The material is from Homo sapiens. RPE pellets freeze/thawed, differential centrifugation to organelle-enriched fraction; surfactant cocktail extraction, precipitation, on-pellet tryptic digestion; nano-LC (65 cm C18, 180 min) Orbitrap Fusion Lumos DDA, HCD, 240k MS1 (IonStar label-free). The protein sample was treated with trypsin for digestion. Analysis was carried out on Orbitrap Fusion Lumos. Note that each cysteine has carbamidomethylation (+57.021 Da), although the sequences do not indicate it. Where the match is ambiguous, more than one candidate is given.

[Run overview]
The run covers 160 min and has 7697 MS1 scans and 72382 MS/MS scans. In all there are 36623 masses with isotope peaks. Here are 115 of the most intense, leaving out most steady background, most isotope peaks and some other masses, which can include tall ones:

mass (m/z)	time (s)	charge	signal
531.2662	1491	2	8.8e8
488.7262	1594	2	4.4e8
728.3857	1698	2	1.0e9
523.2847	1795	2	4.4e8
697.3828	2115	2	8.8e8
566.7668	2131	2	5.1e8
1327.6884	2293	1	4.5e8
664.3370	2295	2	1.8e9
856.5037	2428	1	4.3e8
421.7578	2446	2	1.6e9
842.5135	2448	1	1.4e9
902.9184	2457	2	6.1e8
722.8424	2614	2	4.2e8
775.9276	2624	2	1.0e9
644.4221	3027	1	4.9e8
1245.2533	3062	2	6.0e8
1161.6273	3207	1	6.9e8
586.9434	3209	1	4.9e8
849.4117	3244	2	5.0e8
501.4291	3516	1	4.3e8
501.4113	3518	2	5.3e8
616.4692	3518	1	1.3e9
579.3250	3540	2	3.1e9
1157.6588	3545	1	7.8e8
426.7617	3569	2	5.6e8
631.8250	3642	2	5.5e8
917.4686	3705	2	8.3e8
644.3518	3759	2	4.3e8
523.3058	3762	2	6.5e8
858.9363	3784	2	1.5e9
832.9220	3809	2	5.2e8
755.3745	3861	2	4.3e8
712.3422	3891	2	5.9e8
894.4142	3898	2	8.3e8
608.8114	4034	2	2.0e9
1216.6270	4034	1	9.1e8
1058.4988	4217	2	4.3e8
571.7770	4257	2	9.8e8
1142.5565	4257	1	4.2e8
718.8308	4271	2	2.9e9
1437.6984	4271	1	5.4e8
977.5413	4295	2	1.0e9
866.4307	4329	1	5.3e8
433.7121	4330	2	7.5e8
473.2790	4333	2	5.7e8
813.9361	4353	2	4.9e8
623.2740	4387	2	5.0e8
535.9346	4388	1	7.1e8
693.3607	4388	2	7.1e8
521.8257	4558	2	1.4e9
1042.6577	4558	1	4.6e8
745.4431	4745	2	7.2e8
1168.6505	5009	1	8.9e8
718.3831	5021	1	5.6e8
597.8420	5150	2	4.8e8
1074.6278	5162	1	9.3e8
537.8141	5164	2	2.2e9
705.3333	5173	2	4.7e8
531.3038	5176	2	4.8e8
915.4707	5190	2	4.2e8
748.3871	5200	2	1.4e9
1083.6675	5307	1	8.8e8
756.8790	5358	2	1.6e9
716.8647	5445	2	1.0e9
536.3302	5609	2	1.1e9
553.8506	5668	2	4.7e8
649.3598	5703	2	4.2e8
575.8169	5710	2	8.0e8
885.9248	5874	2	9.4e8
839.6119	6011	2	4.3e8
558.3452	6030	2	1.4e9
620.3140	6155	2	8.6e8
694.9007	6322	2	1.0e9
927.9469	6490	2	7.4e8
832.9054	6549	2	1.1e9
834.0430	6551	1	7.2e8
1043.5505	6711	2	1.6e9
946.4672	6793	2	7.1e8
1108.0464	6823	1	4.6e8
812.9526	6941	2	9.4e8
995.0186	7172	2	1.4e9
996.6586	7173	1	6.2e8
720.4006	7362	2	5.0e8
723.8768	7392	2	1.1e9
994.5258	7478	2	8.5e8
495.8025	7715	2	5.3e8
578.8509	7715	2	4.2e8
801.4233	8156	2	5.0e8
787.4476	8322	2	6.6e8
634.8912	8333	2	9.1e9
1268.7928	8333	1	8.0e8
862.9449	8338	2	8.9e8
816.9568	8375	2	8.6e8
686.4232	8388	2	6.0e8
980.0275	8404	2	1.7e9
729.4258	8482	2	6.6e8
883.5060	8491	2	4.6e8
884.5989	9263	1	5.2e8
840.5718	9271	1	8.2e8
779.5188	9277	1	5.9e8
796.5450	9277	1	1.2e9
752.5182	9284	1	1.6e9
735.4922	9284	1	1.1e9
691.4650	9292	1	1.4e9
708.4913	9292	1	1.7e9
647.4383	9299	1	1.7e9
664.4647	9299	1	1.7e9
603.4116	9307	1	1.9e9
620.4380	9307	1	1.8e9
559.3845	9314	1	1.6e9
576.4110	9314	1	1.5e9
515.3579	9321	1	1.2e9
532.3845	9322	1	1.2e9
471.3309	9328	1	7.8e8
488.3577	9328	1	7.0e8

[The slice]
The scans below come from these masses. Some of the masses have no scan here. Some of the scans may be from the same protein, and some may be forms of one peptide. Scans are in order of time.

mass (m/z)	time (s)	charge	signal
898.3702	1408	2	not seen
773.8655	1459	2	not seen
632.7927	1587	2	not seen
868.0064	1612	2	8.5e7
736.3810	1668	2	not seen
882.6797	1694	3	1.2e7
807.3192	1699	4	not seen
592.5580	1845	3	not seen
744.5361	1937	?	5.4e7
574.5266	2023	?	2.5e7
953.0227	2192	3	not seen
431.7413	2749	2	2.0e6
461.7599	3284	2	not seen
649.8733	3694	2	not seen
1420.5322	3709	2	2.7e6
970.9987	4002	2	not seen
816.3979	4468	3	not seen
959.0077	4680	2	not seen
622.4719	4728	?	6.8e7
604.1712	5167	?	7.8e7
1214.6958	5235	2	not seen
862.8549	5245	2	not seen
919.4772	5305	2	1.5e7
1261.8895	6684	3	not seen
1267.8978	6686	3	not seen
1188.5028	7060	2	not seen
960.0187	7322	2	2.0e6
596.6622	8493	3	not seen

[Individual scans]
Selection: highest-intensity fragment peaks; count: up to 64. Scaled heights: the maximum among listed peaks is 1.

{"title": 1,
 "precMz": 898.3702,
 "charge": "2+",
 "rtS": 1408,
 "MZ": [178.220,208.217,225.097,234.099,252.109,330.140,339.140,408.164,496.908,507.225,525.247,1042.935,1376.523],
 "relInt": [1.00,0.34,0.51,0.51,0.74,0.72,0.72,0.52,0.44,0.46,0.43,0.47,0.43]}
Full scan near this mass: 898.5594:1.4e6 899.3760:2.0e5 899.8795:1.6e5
Ions assigned:
- int HS, 225.097
- b3-H2O, 234.099
- b3, 252.109
- y3, 330.140
- b4, 339.140
- b5-H2O, 408.164
- b6-H2O, 507.225
- b6, 525.247
Assignment: GGHSSVSTESESSSFHSS - 0.60
Protein: C-X-C chemokine receptor type 4 (CXCR4, P61073), if the peptide is right

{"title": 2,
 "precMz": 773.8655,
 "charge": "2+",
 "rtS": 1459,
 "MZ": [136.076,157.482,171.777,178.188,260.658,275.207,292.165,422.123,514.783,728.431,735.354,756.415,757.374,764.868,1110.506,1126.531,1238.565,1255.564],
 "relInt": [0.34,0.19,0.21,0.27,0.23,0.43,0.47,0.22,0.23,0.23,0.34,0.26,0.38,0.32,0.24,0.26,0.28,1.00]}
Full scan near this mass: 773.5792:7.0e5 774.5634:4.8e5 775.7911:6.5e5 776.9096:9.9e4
Ions assigned:
- imm. Y, 136.076
- y2, 275.207
- b2, 292.165
- y6, 735.354
- precursor-H2O++, 764.868
- y9, 1126.531
- y10-NH3, 1238.565
- y10, 1255.564
Assignment: YKEDYIETDDKK - 0.90
Protein: Serine/threonine-protein kinase LMTK2 (LMTK2, Q8IWU2)

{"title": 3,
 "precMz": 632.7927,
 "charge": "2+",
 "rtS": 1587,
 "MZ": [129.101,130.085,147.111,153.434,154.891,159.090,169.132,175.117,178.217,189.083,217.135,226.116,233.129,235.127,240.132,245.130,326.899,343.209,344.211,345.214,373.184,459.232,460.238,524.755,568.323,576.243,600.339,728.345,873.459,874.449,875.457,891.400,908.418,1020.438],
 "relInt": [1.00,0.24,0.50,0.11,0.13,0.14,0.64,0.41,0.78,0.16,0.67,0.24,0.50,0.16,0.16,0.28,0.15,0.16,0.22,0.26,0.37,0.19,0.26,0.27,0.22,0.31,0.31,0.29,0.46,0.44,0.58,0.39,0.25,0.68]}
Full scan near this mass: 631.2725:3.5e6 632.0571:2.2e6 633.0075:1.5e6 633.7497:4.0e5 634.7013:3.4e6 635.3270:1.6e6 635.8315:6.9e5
Ions assigned:
- y1-H2O, 129.101
- y1-NH3, 130.085
- y1, 147.111
- a2, 217.135
- b2, 245.130
- y5, 568.323
- y9++, 576.243
- y6, 728.345
- y7, 891.400
- y8, 1020.438
Assignment: LMEYCQHGVK - 0.99
Protein: Cytosolic 10-formyltetrahydrofolate dehydrogenase (ALDH1L1, O75891)

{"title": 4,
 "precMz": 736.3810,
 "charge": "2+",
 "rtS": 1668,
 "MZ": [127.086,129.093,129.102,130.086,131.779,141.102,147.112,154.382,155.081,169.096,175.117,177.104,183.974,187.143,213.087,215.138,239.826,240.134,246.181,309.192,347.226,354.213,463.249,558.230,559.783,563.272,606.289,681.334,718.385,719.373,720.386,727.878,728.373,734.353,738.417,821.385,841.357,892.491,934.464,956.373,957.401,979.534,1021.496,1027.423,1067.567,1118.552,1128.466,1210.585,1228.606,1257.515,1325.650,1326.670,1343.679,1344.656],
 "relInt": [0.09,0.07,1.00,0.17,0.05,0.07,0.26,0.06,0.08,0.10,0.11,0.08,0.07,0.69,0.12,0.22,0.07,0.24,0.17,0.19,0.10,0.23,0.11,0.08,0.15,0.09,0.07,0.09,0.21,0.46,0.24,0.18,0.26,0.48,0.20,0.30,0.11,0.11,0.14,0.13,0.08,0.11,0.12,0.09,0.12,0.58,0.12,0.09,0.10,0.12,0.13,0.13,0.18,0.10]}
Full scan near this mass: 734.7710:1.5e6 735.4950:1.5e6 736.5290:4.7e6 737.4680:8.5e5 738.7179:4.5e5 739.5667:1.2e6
Ions assigned:
- y1-H2O, 129.102
- y1-NH3, 130.086
- y1, 147.112
- b2-NH3, 169.096
- y2, 246.181
- b4, 354.213
- y11++, 559.783
- precursor-NH3++, 727.878
- precursor-NH3++ M+1, 728.373
- y7, 734.353
- b8, 738.417
- y8, 821.385
- b10, 892.491
- y9, 934.464
- b11, 979.534
- y10, 1021.496
- y11, 1118.552
- b14, 1325.650
- y14, 1343.679
Assignment: KGPAPSLSPGSSCVK - 0.99
Protein: Tetraspanin-10 (TSPAN10, Q9H1Z9)

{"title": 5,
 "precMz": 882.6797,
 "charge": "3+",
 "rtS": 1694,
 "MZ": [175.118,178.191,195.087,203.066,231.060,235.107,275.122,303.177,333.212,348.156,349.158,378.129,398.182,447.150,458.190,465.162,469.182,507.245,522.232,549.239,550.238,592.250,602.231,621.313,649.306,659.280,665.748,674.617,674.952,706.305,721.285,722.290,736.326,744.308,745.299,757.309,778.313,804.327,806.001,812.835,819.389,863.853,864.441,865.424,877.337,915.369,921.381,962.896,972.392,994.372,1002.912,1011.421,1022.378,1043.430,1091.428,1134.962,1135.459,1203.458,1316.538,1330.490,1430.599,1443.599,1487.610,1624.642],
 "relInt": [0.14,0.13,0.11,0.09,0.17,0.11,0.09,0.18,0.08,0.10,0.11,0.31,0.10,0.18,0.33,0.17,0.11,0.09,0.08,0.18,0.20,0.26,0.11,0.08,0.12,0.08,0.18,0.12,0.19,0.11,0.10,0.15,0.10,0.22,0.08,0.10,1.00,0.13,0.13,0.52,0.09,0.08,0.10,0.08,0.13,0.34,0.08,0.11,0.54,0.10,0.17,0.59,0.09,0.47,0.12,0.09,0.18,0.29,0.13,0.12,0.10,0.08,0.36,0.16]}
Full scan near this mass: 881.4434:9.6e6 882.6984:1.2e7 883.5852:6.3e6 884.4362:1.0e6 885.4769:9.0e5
Ions assigned:
- y1, 175.118
- int HG, 195.087
- a2, 203.066
- b2, 231.060
- int FS, 235.107
- int HH, 275.122
- y3, 303.177
- b3, 378.129
- int PYH, 398.182
- b4-H2O, 447.150
- y8++, 458.190
- b4, 465.162
- y5, 592.250
- y11++, 602.231
- b11++, 665.748
- int PYHHGN, 706.305
- y6, 721.285
- b12++, 722.290
- y14++, 744.308
- y7, 778.313
- y15-NH3++, 804.327
- y15++, 812.835
- y8, 915.369
- y17++, 962.896
- y9, 972.392
- a8, 994.372
- y18-NH3++, 1002.912
- y18++, 1011.421
- b8, 1022.378
- y10, 1043.430
- y19++, 1091.428
- y20++, 1134.962
- y20++ M+1, 1135.459
- y11, 1203.458
- y12, 1316.538
- b11, 1330.490
- y13, 1430.599
- y14, 1487.610
Assignment: DDFSCPYHHGNLCAGHGECEAGR - 0.99
Protein: Integrin beta-8 (ITGB8, P26012)

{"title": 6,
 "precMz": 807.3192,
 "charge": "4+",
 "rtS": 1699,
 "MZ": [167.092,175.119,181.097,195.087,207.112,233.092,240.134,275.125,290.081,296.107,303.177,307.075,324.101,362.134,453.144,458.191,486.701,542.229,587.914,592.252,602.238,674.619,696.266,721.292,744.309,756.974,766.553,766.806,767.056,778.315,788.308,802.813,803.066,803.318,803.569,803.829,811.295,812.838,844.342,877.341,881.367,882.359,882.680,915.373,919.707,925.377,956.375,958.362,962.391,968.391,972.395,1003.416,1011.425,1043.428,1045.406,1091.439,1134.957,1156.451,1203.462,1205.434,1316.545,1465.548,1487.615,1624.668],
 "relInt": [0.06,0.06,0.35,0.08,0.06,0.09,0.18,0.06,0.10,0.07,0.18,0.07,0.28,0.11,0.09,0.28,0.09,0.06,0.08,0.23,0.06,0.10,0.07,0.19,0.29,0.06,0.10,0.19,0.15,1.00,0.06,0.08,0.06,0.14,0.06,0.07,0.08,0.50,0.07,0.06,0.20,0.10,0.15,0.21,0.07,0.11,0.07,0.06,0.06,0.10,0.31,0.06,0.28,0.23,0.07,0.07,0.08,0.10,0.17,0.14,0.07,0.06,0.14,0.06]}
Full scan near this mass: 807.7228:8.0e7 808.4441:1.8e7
Relative to scan 5, this peptide measures about 580.23 Da heavier. Recurring here: scan 5's y11++, y12, y14, y14++, y15++, y18++, y19++ and y20++. Moved by the same mass: scan 5's b2 to 811.295 (b6 here), b3 to 958.362 (b7 here).
Ions assigned:
- int HG-CO, 167.092
- y1, 175.119
- int HG, 195.087
- int HH, 275.125
- int CE, 290.081
- a2, 296.107
- y3, 303.177
- b2, 324.101
- b3, 453.144
- y8++, 458.191
- y9++, 486.701
- y15+++, 542.229
- y16+++, 587.914
- y5, 592.252
- y11++, 602.238
- y18+++, 674.619
- b5, 696.266
- y6, 721.292
- y14++, 744.309
- y20+++, 756.974
- y26++++, 766.553
- y26++++ M+1, 766.806
- y26++++ M+2, 767.056
- y7, 778.315
- precursor-H2O++++, 802.813
- precursor-NH3++++, 803.066
- precursor-NH3++++ M+1, 803.318
- precursor-NH3++++ M+2, 803.569
- y15-H2O++, 803.829
- b6, 811.295
- y15++, 812.838
- y22+++, 844.342
- y16++, 881.367
- y23+++, 882.680
- y8, 915.373
- y24+++, 925.377
- b7, 958.362
- y25+++, 968.391
- y9, 972.395
- y18++, 1011.425
- y10, 1043.428
- y19++, 1091.439
- y20++, 1134.957
- b19++, 1156.451
- y11, 1203.462
- b9, 1205.434
- y12, 1316.545
- b11, 1465.548
- y14, 1487.615
- y15, 1624.668
Assignment: YCEKDDFSCPYHHGNLCAGHGECEAGR - 0.99
Protein: Integrin beta-8 (ITGB8, P26012)

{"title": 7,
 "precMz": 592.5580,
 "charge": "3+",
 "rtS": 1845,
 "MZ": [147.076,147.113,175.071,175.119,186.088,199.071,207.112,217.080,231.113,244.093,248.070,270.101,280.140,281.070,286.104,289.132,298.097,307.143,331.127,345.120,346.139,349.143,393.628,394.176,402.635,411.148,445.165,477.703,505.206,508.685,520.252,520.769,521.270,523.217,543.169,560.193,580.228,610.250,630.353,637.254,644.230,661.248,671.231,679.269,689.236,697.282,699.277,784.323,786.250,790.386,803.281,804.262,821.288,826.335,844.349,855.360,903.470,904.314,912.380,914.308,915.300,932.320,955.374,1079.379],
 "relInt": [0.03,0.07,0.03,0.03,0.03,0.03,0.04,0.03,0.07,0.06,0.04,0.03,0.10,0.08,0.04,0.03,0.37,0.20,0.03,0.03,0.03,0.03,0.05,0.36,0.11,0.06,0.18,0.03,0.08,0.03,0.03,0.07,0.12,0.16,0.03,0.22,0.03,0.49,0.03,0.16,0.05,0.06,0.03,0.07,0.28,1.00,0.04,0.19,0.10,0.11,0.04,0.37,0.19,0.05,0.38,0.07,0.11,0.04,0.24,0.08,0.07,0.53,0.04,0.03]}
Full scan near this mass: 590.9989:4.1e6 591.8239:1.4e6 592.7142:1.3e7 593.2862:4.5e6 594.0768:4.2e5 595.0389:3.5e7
Ions assigned:
- int SS-CO, 147.076
- y1, 147.113
- int SS, 175.071
- int SE-H2O, 199.071
- int SE, 217.080
- int DQ, 244.093
- int SC, 248.070
- a2, 270.101
- y2-H2O, 289.132
- b2, 298.097
- y2, 307.143
- b5++, 345.120
- y6++, 349.143
- b6-H2O++, 393.628
- y3, 394.176
- b6++, 402.635
- b3, 445.165
- y8-H2O++, 477.703
- y4-H2O, 505.206
- y4, 523.217
- b4, 560.193
- y5, 610.250
- y6-H2O, 679.269
- b5, 689.236
- y6, 697.282
- b6-H2O, 786.250
- b6, 804.262
- y7-H2O, 826.335
- y7, 844.349
- b7-H2O, 914.308
- b7-NH3, 915.300
- b7, 932.320
- y8-NH3, 955.374
- b8, 1079.379
Assignment: CHFDEDQFSSESCK - 0.99
Protein: Integrin beta-8 (ITGB8, P26012)

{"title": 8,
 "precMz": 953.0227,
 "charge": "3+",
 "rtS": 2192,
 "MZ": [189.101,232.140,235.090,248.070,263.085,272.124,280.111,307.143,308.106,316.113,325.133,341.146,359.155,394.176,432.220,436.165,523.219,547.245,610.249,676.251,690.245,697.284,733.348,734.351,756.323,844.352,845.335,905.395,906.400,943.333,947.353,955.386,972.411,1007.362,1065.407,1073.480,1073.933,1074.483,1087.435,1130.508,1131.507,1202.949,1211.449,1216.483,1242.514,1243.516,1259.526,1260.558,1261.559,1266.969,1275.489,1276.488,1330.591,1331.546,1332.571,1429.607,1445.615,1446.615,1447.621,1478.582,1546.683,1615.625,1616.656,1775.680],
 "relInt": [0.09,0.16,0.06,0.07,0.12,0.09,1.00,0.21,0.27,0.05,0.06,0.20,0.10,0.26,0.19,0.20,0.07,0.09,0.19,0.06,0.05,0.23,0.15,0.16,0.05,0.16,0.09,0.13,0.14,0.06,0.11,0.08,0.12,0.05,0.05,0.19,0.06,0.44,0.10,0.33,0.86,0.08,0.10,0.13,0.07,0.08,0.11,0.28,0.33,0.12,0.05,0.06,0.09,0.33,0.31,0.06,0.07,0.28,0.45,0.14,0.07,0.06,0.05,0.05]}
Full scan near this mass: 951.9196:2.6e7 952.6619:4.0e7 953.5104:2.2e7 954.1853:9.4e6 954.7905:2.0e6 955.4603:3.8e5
Compared with scan 7, the neutral mass is about 1081.39 Da heavier. The peaks in common include that scan's y2, y3, y4, y5, y6 and y7. Moved by the same mass, divided by the ion's charge: scan 7's b6++ to 943.333 (b14++ here).
Ions assigned:
- a2, 280.111
- y2, 307.143
- b2, 308.106
- y3, 394.176
- b3, 436.165
- y4, 523.219
- y5, 610.249
- b10++, 690.245
- y6, 697.284
- y7, 844.352
- b14++, 943.333
- precursor-NH3+++, 947.353
- y8-NH3, 955.386
- y8, 972.411
- b15++, 1007.362
- y17-NH3++, 1065.407
- y17++, 1073.933
- y9, 1087.435
- y19-NH3++, 1202.949
- y19++, 1211.449
- y10, 1216.483
- b20-H2O++, 1266.969
- y20++, 1275.489
- y12, 1478.582
- y13, 1615.625
- y14, 1775.680
Assignment: CFQCDENKCHFDEDQFSSESCK - 0.99
Protein: Integrin beta-8 (ITGB8, P26012)
Looks chimeric with: VGDSVDAEGPAGDSVDAEGR, 2+, precursor 951.92. Ions: y2 232.140, b3 272.124, b4 359.155, y4 432.220, y5 547.245, y7 733.348, y9 905.395, y11 1073.480, y12 1130.508, y14 1330.591, y15 1445.615

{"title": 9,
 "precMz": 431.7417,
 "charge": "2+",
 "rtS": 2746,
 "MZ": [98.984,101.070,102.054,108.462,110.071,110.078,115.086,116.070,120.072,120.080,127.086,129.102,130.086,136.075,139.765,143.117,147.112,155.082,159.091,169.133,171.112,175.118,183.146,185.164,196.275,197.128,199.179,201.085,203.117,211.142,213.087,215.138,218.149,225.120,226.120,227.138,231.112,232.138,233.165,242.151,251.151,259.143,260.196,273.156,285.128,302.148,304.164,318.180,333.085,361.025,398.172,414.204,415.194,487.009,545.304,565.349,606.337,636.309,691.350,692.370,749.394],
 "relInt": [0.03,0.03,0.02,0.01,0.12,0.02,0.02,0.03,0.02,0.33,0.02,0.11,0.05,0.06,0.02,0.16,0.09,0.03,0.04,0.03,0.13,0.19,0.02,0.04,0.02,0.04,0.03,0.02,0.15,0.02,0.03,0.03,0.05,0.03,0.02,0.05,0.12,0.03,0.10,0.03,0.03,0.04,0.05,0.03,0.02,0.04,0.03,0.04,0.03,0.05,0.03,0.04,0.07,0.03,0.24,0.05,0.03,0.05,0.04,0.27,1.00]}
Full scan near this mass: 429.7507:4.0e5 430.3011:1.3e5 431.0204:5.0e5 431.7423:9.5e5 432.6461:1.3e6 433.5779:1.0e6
Ions assigned:
- imm. Q, 101.070
- imm. E, 102.054
- imm. F, 120.080
- a2, 143.117
- b2, 171.112
- y1, 175.118
- int IQ, 242.151
- y4++, 273.156
- y2, 304.164
- b3, 318.180
- y3-H2O, 414.204
- y3-NH3, 415.194
- y4, 545.304
- y5, 692.370
- y6, 749.394
Assignment: IGFIQER - 0.95
Protein: NADPH--cytochrome P450 reductase (POR, P16435)

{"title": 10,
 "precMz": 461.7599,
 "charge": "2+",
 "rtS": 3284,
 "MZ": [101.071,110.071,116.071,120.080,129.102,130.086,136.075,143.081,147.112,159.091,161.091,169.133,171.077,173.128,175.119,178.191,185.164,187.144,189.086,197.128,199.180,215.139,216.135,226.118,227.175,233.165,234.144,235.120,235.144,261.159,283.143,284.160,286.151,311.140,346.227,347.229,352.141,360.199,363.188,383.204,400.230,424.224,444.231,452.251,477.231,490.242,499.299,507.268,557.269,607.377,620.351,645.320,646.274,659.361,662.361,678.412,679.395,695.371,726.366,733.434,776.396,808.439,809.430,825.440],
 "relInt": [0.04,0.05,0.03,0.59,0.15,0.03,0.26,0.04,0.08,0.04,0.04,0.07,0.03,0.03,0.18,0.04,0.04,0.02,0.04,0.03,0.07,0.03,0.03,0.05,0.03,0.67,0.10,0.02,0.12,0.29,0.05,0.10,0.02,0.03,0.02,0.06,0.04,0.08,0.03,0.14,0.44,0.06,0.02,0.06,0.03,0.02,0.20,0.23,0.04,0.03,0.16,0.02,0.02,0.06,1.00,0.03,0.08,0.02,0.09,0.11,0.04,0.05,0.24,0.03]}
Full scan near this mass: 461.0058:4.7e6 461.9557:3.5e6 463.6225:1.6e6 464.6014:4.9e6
Ions assigned:
- imm. Q, 101.071
- imm. F, 120.080
- imm. Y, 136.075
- int VP-CO, 169.133
- y1, 175.119
- int VP, 197.128
- int PQ, 226.118
- a2, 233.165
- b2, 261.159
- int FY-CO, 283.143
- y2-NH3, 286.151
- int FY, 311.140
- y3-NH3, 383.204
- y3, 400.230
- b3, 424.224
- y4, 499.299
- y5, 662.361
- y6, 809.430
Assignment: LFYVPQR - 0.90; or FLYHKSK - 0.05
More than one sequence is compatible with the scan.
Looks chimeric with: STLLFGQR, 2+, precursor 461.26. Ions: b2 189.086, y3 360.199, y4 507.268, y5 620.351, y6 733.434

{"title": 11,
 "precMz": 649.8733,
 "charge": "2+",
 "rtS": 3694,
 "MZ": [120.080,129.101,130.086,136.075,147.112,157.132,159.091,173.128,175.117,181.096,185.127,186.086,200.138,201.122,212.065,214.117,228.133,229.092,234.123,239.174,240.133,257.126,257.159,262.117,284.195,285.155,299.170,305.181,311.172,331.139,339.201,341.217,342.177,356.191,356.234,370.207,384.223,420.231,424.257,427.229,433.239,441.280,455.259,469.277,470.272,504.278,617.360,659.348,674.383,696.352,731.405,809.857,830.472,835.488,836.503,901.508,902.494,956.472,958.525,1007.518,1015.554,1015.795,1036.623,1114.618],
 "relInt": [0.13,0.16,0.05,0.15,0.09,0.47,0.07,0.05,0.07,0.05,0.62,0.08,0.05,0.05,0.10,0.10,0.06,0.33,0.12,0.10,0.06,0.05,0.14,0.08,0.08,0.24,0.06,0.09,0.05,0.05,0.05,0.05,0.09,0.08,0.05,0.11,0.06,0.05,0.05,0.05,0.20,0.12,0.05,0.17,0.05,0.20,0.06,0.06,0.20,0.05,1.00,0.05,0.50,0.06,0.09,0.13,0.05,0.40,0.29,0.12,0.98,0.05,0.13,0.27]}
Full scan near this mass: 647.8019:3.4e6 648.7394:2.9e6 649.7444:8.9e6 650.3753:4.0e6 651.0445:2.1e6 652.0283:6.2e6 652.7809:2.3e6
Ions assigned:
- y1-H2O, 129.101
- y1-NH3, 130.086
- y1, 147.112
- a2, 157.132
- b2, 185.127
- int GGA, 186.086
- int VGG, 214.117
- int GAV, 228.133
- b3, 284.195
- int VGGA, 285.155
- int GGLA, 299.170
- y3, 305.181
- b4, 341.217
- y5, 433.239
- a6, 441.280
- b6, 469.277
- y6, 504.278
- y7, 617.360
- y8, 674.383
- y9, 731.405
- y10, 830.472
- y11, 901.508
- y12, 958.525
- y13, 1015.554
- y14, 1114.618
Assignment: ALVGGAVGGLAGAASK - 0.99
Protein: Intermembrane lipid transfer protein VPS13A (VPS13A, Q96RL7)

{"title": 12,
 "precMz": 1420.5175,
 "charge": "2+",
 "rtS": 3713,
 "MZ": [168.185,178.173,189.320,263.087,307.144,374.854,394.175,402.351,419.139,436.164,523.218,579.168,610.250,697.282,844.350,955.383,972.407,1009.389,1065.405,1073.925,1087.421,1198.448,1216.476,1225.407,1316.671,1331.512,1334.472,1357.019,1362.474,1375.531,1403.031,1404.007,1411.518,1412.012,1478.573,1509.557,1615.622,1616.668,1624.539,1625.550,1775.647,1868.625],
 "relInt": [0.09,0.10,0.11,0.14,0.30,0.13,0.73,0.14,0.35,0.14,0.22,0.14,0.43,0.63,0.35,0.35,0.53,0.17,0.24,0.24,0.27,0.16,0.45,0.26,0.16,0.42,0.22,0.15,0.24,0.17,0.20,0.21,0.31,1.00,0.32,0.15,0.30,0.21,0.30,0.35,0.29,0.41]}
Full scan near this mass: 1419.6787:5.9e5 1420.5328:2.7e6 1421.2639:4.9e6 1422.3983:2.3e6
Relative to scan 8, the neutral mass is about 17.03 Da lighter. Recurring here: scan 8's y6, y7, y8, y10, y12, y13, y14 and y17++. Moved by the same mass: scan 8's b3 to 419.139.
Ions assigned:
- y2, 307.144
- y3, 394.175
- b3, 419.139
- y4, 523.218
- b4, 579.168
- y5, 610.250
- y6, 697.282
- y7, 844.350
- y8-NH3, 955.383
- y8, 972.407
- y17-NH3++, 1065.405
- y17++, 1073.925
- y10, 1216.476
- b9, 1225.407
- y11, 1331.512
- a10, 1334.472
- b10, 1362.474
- precursor-H2O++, 1411.518
- precursor-NH3++, 1412.012
- y12, 1478.573
- y13, 1615.622
- y14, 1775.647
- b14, 1868.625
Assignment: CFQ(-17.03)CDENKCHFDEDQFSSESCK - 0.50; or CFQCDEN(-17.03)KCHFDEDQFSSESCK - 0.20
Positional isomers that this scan does not fully resolve.
Protein: Integrin beta-8 (ITGB8, P26012), if the peptide is right

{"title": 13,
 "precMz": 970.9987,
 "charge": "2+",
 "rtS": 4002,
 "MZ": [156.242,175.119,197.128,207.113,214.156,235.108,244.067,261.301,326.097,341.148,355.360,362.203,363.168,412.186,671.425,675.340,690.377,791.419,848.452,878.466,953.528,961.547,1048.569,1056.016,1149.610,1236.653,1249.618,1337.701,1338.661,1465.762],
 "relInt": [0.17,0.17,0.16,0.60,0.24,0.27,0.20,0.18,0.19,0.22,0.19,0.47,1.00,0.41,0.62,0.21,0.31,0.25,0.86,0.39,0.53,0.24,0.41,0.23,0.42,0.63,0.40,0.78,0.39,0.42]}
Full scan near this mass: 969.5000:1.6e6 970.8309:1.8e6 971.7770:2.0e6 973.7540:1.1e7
Ions assigned:
- a2, 207.113
- b2, 235.108
- y3, 362.203
- b3, 363.168
- y6, 690.377
- y7, 791.419
- y8, 848.452
- y9, 961.547
- y10, 1048.569
- y11, 1149.610
- y12, 1236.653
- y13, 1337.701
- b13, 1338.661
- y14, 1465.762
Assignment: SFQIQTSTSLGTSQISQK - 0.99
Protein: Intermembrane lipid transfer protein VPS13A (VPS13A, Q96RL7)

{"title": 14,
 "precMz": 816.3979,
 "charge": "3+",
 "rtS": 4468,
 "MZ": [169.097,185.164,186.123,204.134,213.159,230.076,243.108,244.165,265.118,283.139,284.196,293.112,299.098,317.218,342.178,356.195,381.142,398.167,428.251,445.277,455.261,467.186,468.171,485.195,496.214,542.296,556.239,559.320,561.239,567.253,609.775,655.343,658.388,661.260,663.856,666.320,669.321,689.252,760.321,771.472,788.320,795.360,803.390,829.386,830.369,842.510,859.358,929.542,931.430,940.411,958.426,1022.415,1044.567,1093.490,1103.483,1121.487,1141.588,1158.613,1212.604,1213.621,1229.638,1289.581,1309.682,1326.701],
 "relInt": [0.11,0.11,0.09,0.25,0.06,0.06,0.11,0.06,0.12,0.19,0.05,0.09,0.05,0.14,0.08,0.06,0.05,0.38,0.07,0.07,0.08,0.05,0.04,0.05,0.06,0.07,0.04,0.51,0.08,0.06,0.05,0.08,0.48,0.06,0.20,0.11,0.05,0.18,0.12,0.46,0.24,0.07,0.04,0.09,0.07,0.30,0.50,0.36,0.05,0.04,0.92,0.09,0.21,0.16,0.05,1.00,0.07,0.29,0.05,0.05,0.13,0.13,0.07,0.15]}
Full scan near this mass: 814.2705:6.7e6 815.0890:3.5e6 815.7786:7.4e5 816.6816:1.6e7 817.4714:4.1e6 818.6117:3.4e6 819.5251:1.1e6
Ions assigned:
- int PA, 169.097
- int LV-CO, 185.164
- y2-H2O, 186.123
- y2, 204.134
- int LV, 213.159
- int ND, 230.076
- int NQ, 243.108
- a2, 265.118
- int PAN, 283.139
- int ALV, 284.196
- b2, 293.112
- y3, 317.218
- int VNQ, 342.178
- int NQL, 356.195
- int PAND, 398.167
- y4-NH3, 428.251
- y4, 445.277
- int LVNQ, 455.261
- int PANDS, 485.195
- y5-NH3, 542.296
- int PANDSA, 556.239
- y5, 559.320
- b11++, 609.775
- y13-NH3++, 655.343
- y6, 658.388
- a6, 661.260
- y13++, 663.856
- b6, 689.252
- a7, 760.321
- y7, 771.472
- b7, 788.320
- y8, 842.510
- b8, 859.358
- y9, 929.542
- b9-H2O, 940.411
- b9, 958.426
- y10, 1044.567
- a10, 1093.490
- b10-H2O, 1103.483
- b10, 1121.487
- y11-NH3, 1141.588
- y11, 1158.613
- y12, 1229.638
- b12, 1289.581
- y13-NH3, 1309.682
- y13, 1326.701
Assignment: YESGDHVAVYPANDSALVNQLGK - 0.99
Protein: NADPH--cytochrome P450 reductase (POR, P16435)

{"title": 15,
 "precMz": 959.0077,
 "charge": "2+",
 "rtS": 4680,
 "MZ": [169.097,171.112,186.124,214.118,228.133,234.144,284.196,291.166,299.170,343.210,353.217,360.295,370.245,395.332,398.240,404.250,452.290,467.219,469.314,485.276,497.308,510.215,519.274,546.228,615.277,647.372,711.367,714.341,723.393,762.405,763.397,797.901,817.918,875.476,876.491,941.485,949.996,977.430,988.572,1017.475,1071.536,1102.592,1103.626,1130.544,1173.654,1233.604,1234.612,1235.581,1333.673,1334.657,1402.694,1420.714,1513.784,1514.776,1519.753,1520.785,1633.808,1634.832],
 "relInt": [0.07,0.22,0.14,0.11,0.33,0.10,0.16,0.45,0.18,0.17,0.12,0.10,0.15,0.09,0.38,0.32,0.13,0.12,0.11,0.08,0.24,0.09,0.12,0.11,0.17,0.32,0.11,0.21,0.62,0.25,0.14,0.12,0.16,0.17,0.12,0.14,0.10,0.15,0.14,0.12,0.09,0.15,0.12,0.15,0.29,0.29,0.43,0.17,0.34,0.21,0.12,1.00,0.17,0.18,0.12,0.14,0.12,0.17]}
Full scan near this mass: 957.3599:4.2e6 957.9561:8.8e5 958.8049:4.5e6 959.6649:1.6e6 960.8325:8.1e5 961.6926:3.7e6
Ions assigned:
- b2, 171.112
- int NV-CO, 186.124
- int NV, 214.118
- int LN, 228.133
- y2, 234.144
- b3, 284.196
- y3, 291.166
- int ALN, 299.170
- a4, 370.245
- b4, 398.240
- y4, 404.250
- a5, 469.314
- b5, 497.308
- y5, 519.274
- y6, 647.372
- y7, 762.405
- y8, 875.476
- precursor-H2O++, 949.996
- y9, 988.572
- y10, 1102.592
- y11, 1173.654
- y12, 1333.673
- y13-H2O, 1402.694
- y13, 1420.714
- b14, 1513.784
- b14 M+1, 1514.776
- y14, 1519.753
- y15, 1633.808
Assignment: VALNVSCANLLDKDIGSK - 0.99
Protein: Copine-3 (CPNE3, O75131)

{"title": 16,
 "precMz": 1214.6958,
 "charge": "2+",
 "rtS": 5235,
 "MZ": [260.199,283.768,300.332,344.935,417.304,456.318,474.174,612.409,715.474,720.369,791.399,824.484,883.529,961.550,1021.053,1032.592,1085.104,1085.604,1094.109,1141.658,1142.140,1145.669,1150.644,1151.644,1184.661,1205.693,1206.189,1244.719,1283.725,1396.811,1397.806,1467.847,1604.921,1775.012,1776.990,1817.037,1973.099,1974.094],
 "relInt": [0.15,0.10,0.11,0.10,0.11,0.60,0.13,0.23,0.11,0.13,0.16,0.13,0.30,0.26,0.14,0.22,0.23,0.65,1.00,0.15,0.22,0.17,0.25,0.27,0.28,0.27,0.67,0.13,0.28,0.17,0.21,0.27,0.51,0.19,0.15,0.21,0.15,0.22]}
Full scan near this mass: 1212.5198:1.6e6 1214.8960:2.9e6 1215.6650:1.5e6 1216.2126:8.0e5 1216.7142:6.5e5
Ions assigned:
- y2, 260.199
- y4, 456.318
- y6, 612.409
- b8, 824.484
- y8, 883.529
- b9, 961.550
- b10, 1032.592
- b21++, 1085.104
- y10, 1085.604
- y21++, 1094.109
- b22++, 1141.658
- y22-NH3++, 1142.140
- b11, 1145.669
- y22++, 1150.644
- y11, 1184.661
- precursor-H2O++, 1205.693
- precursor-NH3++, 1206.189
- b12, 1244.719
- y12, 1283.725
- y13, 1396.811
- y13 M+1, 1397.806
- y14, 1467.847
- y15, 1604.921
- y17, 1775.012
- b19, 1973.099
- b19 M+1, 1974.094
Assignment: KLPSVEGLHAIVVSDRDGVPVIK - 0.99
Protein: Ragulator complex protein LAMTOR3 (LAMTOR3, Q9UHA4)

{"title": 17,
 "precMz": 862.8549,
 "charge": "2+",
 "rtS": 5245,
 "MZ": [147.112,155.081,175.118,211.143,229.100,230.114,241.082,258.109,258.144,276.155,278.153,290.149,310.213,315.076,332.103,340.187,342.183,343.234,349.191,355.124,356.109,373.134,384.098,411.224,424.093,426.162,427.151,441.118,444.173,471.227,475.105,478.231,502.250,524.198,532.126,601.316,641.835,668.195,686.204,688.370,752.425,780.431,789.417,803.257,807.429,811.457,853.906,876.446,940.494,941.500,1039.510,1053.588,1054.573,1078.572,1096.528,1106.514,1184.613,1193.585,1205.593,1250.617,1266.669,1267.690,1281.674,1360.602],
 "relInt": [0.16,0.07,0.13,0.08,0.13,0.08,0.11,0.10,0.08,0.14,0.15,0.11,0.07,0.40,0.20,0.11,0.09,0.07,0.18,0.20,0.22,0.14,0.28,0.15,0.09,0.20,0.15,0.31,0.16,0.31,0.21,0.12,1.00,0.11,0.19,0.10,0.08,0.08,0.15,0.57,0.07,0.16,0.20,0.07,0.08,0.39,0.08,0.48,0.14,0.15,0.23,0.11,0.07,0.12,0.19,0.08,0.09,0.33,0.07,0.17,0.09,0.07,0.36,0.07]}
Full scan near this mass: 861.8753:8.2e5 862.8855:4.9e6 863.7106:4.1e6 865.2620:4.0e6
Ions assigned:
- y1, 147.112
- y2, 278.153
- b3, 315.076
- int PLE, 340.187
- y3, 349.191
- int PLEA, 411.224
- b4, 475.105
- y4, 478.231
- b5, 532.126
- b7-H2O, 668.195
- b7, 686.204
- y6, 688.370
- y7, 789.417
- y8, 876.446
- y9, 1039.510
- y10, 1096.528
- y11, 1193.585
- y12, 1250.617
Assignment: CGN(-17.03)CGPGYSTPLEAMK - 0.75
Protein: Methanethiol oxidase (SELENBP1, Q13228), if the peptide is right

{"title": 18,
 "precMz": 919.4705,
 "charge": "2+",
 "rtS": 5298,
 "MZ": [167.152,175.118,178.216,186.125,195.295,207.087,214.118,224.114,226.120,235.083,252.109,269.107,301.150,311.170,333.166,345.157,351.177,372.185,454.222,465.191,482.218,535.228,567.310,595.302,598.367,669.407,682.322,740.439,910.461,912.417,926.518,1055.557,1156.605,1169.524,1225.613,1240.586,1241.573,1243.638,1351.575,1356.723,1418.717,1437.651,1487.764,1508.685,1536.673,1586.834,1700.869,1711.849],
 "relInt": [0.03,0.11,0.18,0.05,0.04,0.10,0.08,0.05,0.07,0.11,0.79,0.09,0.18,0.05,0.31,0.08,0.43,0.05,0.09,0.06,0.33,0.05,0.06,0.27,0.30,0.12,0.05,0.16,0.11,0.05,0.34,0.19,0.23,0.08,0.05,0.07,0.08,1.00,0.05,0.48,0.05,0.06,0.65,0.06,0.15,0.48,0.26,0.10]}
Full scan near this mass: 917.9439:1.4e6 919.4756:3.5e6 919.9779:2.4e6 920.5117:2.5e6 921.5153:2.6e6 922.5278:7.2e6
Ions assigned:
- y1, 175.118
- int NV-CO, 186.125
- int NV, 214.118
- a2, 224.114
- b2-NH3, 235.083
- b2, 252.109
- int PNV, 311.170
- b3-H2O, 333.166
- int NVM, 345.157
- b3, 351.177
- a4, 454.222
- b4-NH3, 465.191
- b4, 482.218
- b5, 595.302
- y5, 598.367
- y6, 669.407
- b6, 682.322
- y7, 740.439
- precursor-H2O++, 910.461
- b8, 912.417
- y8, 926.518
- y9, 1055.557
- y10, 1156.605
- b10, 1169.524
- y11-H2O, 1225.613
- b11, 1240.586
- y11, 1243.638
- y12, 1356.723
- y13, 1487.764
- y14, 1586.834
- y15, 1700.869
Assignment: HNVMISTEWAAPNVLR - 0.99
Protein: Methanethiol oxidase (SELENBP1, Q13228)

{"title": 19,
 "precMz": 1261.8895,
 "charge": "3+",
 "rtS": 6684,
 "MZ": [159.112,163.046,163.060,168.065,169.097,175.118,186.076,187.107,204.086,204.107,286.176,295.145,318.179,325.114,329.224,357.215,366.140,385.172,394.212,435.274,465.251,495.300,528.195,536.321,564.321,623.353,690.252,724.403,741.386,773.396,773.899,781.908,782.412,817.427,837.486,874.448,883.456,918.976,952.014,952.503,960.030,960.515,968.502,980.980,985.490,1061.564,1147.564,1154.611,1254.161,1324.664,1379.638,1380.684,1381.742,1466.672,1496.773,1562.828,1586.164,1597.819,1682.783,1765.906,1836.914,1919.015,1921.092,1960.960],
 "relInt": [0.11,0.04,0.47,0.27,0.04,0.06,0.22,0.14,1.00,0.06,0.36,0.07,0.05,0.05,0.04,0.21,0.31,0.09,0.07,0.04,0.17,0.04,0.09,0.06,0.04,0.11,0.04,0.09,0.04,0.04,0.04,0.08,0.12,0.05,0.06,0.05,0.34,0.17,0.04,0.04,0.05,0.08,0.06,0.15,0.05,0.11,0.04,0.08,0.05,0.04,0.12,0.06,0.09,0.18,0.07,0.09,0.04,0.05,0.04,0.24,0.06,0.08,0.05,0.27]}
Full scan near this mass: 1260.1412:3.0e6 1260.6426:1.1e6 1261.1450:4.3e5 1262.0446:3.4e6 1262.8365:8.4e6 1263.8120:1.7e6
Ions assigned:
- a2, 159.112
- HexNAc-2H2O oxonium, 168.065
- b2-H2O, 169.097
- y1, 175.118
- HexNAc-H2O oxonium, 186.076
- b2, 187.107
- HexNAc oxonium, 204.086
- b3, 286.176
- b4, 357.215
- HexHexNAc oxonium, 366.140
- int PATD, 385.172
- y3, 435.274
- Hex2HexNAc oxonium, 528.195
- y4, 536.321
- y5, 623.353
- y6, 724.403
- b8, 741.386
- y15-NH3++, 773.396
- y15-NH3++ M+1, 773.899
- y15++, 781.908
- y15++ M+1, 782.412
- y16++, 817.427
- y7, 837.486
- Y0++, 960.030
- b11, 968.502
- Y1++, 1061.564
- y15, 1562.828
- Y0, 1919.015
Assignment: SVVAPATDGGLN(+1864.63)LTSTFLR - 0.90
Protein: Prostaglandin-H2 D-isomerase (PTGDS, P41222)

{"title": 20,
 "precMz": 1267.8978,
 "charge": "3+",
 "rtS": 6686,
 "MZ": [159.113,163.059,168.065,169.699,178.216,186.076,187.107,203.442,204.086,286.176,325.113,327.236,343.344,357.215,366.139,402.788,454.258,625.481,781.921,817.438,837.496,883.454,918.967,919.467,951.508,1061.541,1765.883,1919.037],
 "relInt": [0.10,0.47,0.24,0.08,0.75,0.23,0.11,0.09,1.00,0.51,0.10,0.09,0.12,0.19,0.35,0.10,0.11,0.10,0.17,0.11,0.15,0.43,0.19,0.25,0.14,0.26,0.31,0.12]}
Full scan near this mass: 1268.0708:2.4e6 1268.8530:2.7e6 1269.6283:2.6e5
Ions assigned:
- a2, 159.113
- HexNAc-2H2O oxonium, 168.065
- HexNAc-H2O oxonium, 186.076
- b2, 187.107
- HexNAc oxonium, 204.086
- b3, 286.176
- b4, 357.215
- HexHexNAc oxonium, 366.139
- b5, 454.258
- y15++, 781.921
- y16++, 817.438
- y7, 837.496
- y8, 951.508
- Y1++, 1061.541
- Y0, 1919.037
Assignment: SVVAPATDGGLNLTSTFLR, glycosylated (about 1882 Da of glycan, composition uncertain), taking the precursor as the M+1 isotope peak - 0.90
Protein: Prostaglandin-H2 D-isomerase (PTGDS, P41222)

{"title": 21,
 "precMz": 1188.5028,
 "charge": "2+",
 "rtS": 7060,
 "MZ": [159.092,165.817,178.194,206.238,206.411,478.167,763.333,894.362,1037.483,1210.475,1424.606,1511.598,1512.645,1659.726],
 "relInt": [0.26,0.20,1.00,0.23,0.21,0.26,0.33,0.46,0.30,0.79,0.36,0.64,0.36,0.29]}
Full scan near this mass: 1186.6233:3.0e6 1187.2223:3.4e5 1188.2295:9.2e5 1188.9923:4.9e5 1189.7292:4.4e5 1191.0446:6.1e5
Ions assigned:
- imm. W, 159.092
- y7, 763.333
- y8, 894.362
- y11, 1210.475
- y13, 1424.606
Assignment: LWSSEDFSTLNSDMGAGCWGR - 0.60
Protein: Galactocerebrosidase (GALC, P54803), if the peptide is right

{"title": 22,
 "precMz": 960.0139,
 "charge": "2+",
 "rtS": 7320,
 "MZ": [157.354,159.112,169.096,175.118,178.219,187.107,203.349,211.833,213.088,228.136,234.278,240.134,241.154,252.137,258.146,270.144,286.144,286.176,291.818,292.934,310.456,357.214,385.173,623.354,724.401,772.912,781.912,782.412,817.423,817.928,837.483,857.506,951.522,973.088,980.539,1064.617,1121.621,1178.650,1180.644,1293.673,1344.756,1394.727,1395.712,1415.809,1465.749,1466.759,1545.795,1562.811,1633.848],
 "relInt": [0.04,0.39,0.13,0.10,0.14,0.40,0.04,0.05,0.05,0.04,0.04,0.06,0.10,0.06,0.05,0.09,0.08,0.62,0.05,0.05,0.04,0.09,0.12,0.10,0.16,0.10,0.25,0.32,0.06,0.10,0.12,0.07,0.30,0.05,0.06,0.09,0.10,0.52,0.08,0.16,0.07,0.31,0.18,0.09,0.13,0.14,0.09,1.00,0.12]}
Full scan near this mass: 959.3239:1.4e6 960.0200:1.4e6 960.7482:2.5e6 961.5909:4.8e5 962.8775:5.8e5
Ions assigned:
- a2, 159.112
- b2-H2O, 169.096
- y1, 175.118
- b2, 187.107
- int APA, 240.134
- int PAT, 270.144
- b3, 286.176
- b4, 357.214
- int PATD, 385.173
- y5, 623.354
- y6, 724.401
- y15-H2O++, 772.912
- y15++, 781.912
- y15++ M+1, 782.412
- y16++, 817.423
- y16++ M+1, 817.928
- y7, 837.483
- y8, 951.522
- y9, 1064.617
- y10, 1121.621
- y11, 1178.650
- y12, 1293.673
- y13, 1394.727
- y14, 1465.749
- b16-H2O, 1466.759
- y15-NH3, 1545.795
- y15, 1562.811
- y16, 1633.848
Assignment: SVVAPATDGGLNLTSTFLR - 0.99
Protein: Prostaglandin-H2 D-isomerase (PTGDS, P41222)

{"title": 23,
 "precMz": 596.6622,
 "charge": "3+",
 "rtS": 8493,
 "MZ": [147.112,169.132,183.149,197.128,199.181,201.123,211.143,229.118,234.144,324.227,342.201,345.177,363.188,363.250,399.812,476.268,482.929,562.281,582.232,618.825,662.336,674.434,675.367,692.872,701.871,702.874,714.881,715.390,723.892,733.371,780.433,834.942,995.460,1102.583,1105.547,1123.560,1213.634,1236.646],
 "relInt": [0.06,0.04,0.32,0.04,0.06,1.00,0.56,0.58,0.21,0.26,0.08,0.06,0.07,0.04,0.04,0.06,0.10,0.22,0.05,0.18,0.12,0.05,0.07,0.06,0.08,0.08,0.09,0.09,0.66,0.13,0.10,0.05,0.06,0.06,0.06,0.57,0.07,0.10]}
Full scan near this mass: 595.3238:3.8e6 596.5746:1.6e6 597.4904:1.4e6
Ions assigned: no ion series assigned
Assignment: none found

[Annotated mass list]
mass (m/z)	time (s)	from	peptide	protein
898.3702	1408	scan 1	GGHSSVSTESESSSFHSS (uncertain)	CXCR4, if the peptide is right
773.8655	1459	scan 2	YKEDYIETDDKK	LMTK2
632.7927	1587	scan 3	LMEYCQHGVK	ALDH1L1
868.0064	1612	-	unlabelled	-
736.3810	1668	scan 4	KGPAPSLSPGSSCVK	TSPAN10
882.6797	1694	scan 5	DDFSCPYHHGNLCAGHGECEAGR	ITGB8
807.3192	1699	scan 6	YCEKDDFSCPYHHGNLCAGHGECEAGR	ITGB8
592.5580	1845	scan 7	CHFDEDQFSSESCK	ITGB8
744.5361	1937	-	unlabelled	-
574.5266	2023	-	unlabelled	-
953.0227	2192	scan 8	CFQCDENKCHFDEDQFSSESCK	ITGB8
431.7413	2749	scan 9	IGFIQER	POR
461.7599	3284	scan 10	LFYVPQR	-
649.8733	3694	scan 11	ALVGGAVGGLAGAASK	VPS13A
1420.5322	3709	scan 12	CFQ(-17.03)CDENKCHFDEDQFSSESCK (uncertain)	ITGB8, if the peptide is right
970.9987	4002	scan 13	SFQIQTSTSLGTSQISQK	VPS13A
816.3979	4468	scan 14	YESGDHVAVYPANDSALVNQLGK	POR
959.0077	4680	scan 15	VALNVSCANLLDKDIGSK	CPNE3
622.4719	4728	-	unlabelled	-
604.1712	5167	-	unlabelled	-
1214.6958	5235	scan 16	KLPSVEGLHAIVVSDRDGVPVIK	LAMTOR3
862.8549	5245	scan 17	CGN(-17.03)CGPGYSTPLEAMK (uncertain)	SELENBP1, if the peptide is right
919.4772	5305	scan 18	HNVMISTEWAAPNVLR	SELENBP1
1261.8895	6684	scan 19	SVVAPATDGGLN(+1864.63)LTSTFLR	PTGDS
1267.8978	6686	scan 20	SVVAPATDGGLNLTSTFLR plus an N-glycan near 1882 Da; its composition is open, taking the precursor as the M+1 isotope peak	PTGDS
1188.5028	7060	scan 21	LWSSEDFSTLNSDMGAGCWGR (uncertain)	GALC, if the peptide is right
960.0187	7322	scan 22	SVVAPATDGGLNLTSTFLR	PTGDS
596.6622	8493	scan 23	unlabelled	-

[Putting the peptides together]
- Scans 5, 6, 7 and 8: 4 peptides of Integrin beta-8 (ITGB8, P26012). These scans cover residues 491-512 and 545-571 of its 769 residues. Scan 12 may belong here too.
- Scans 9 and 14: 2 peptides of NADPH--cytochrome P450 reductase (POR, P16435). These scans cover residues 314-336 and 541-547 of its 677 residues.
- Scans 11 and 13: 2 peptides of Intermembrane lipid transfer protein VPS13A (VPS13A, Q96RL7). These scans cover residues 807-824 and 2908-2923 of its 3174 residues.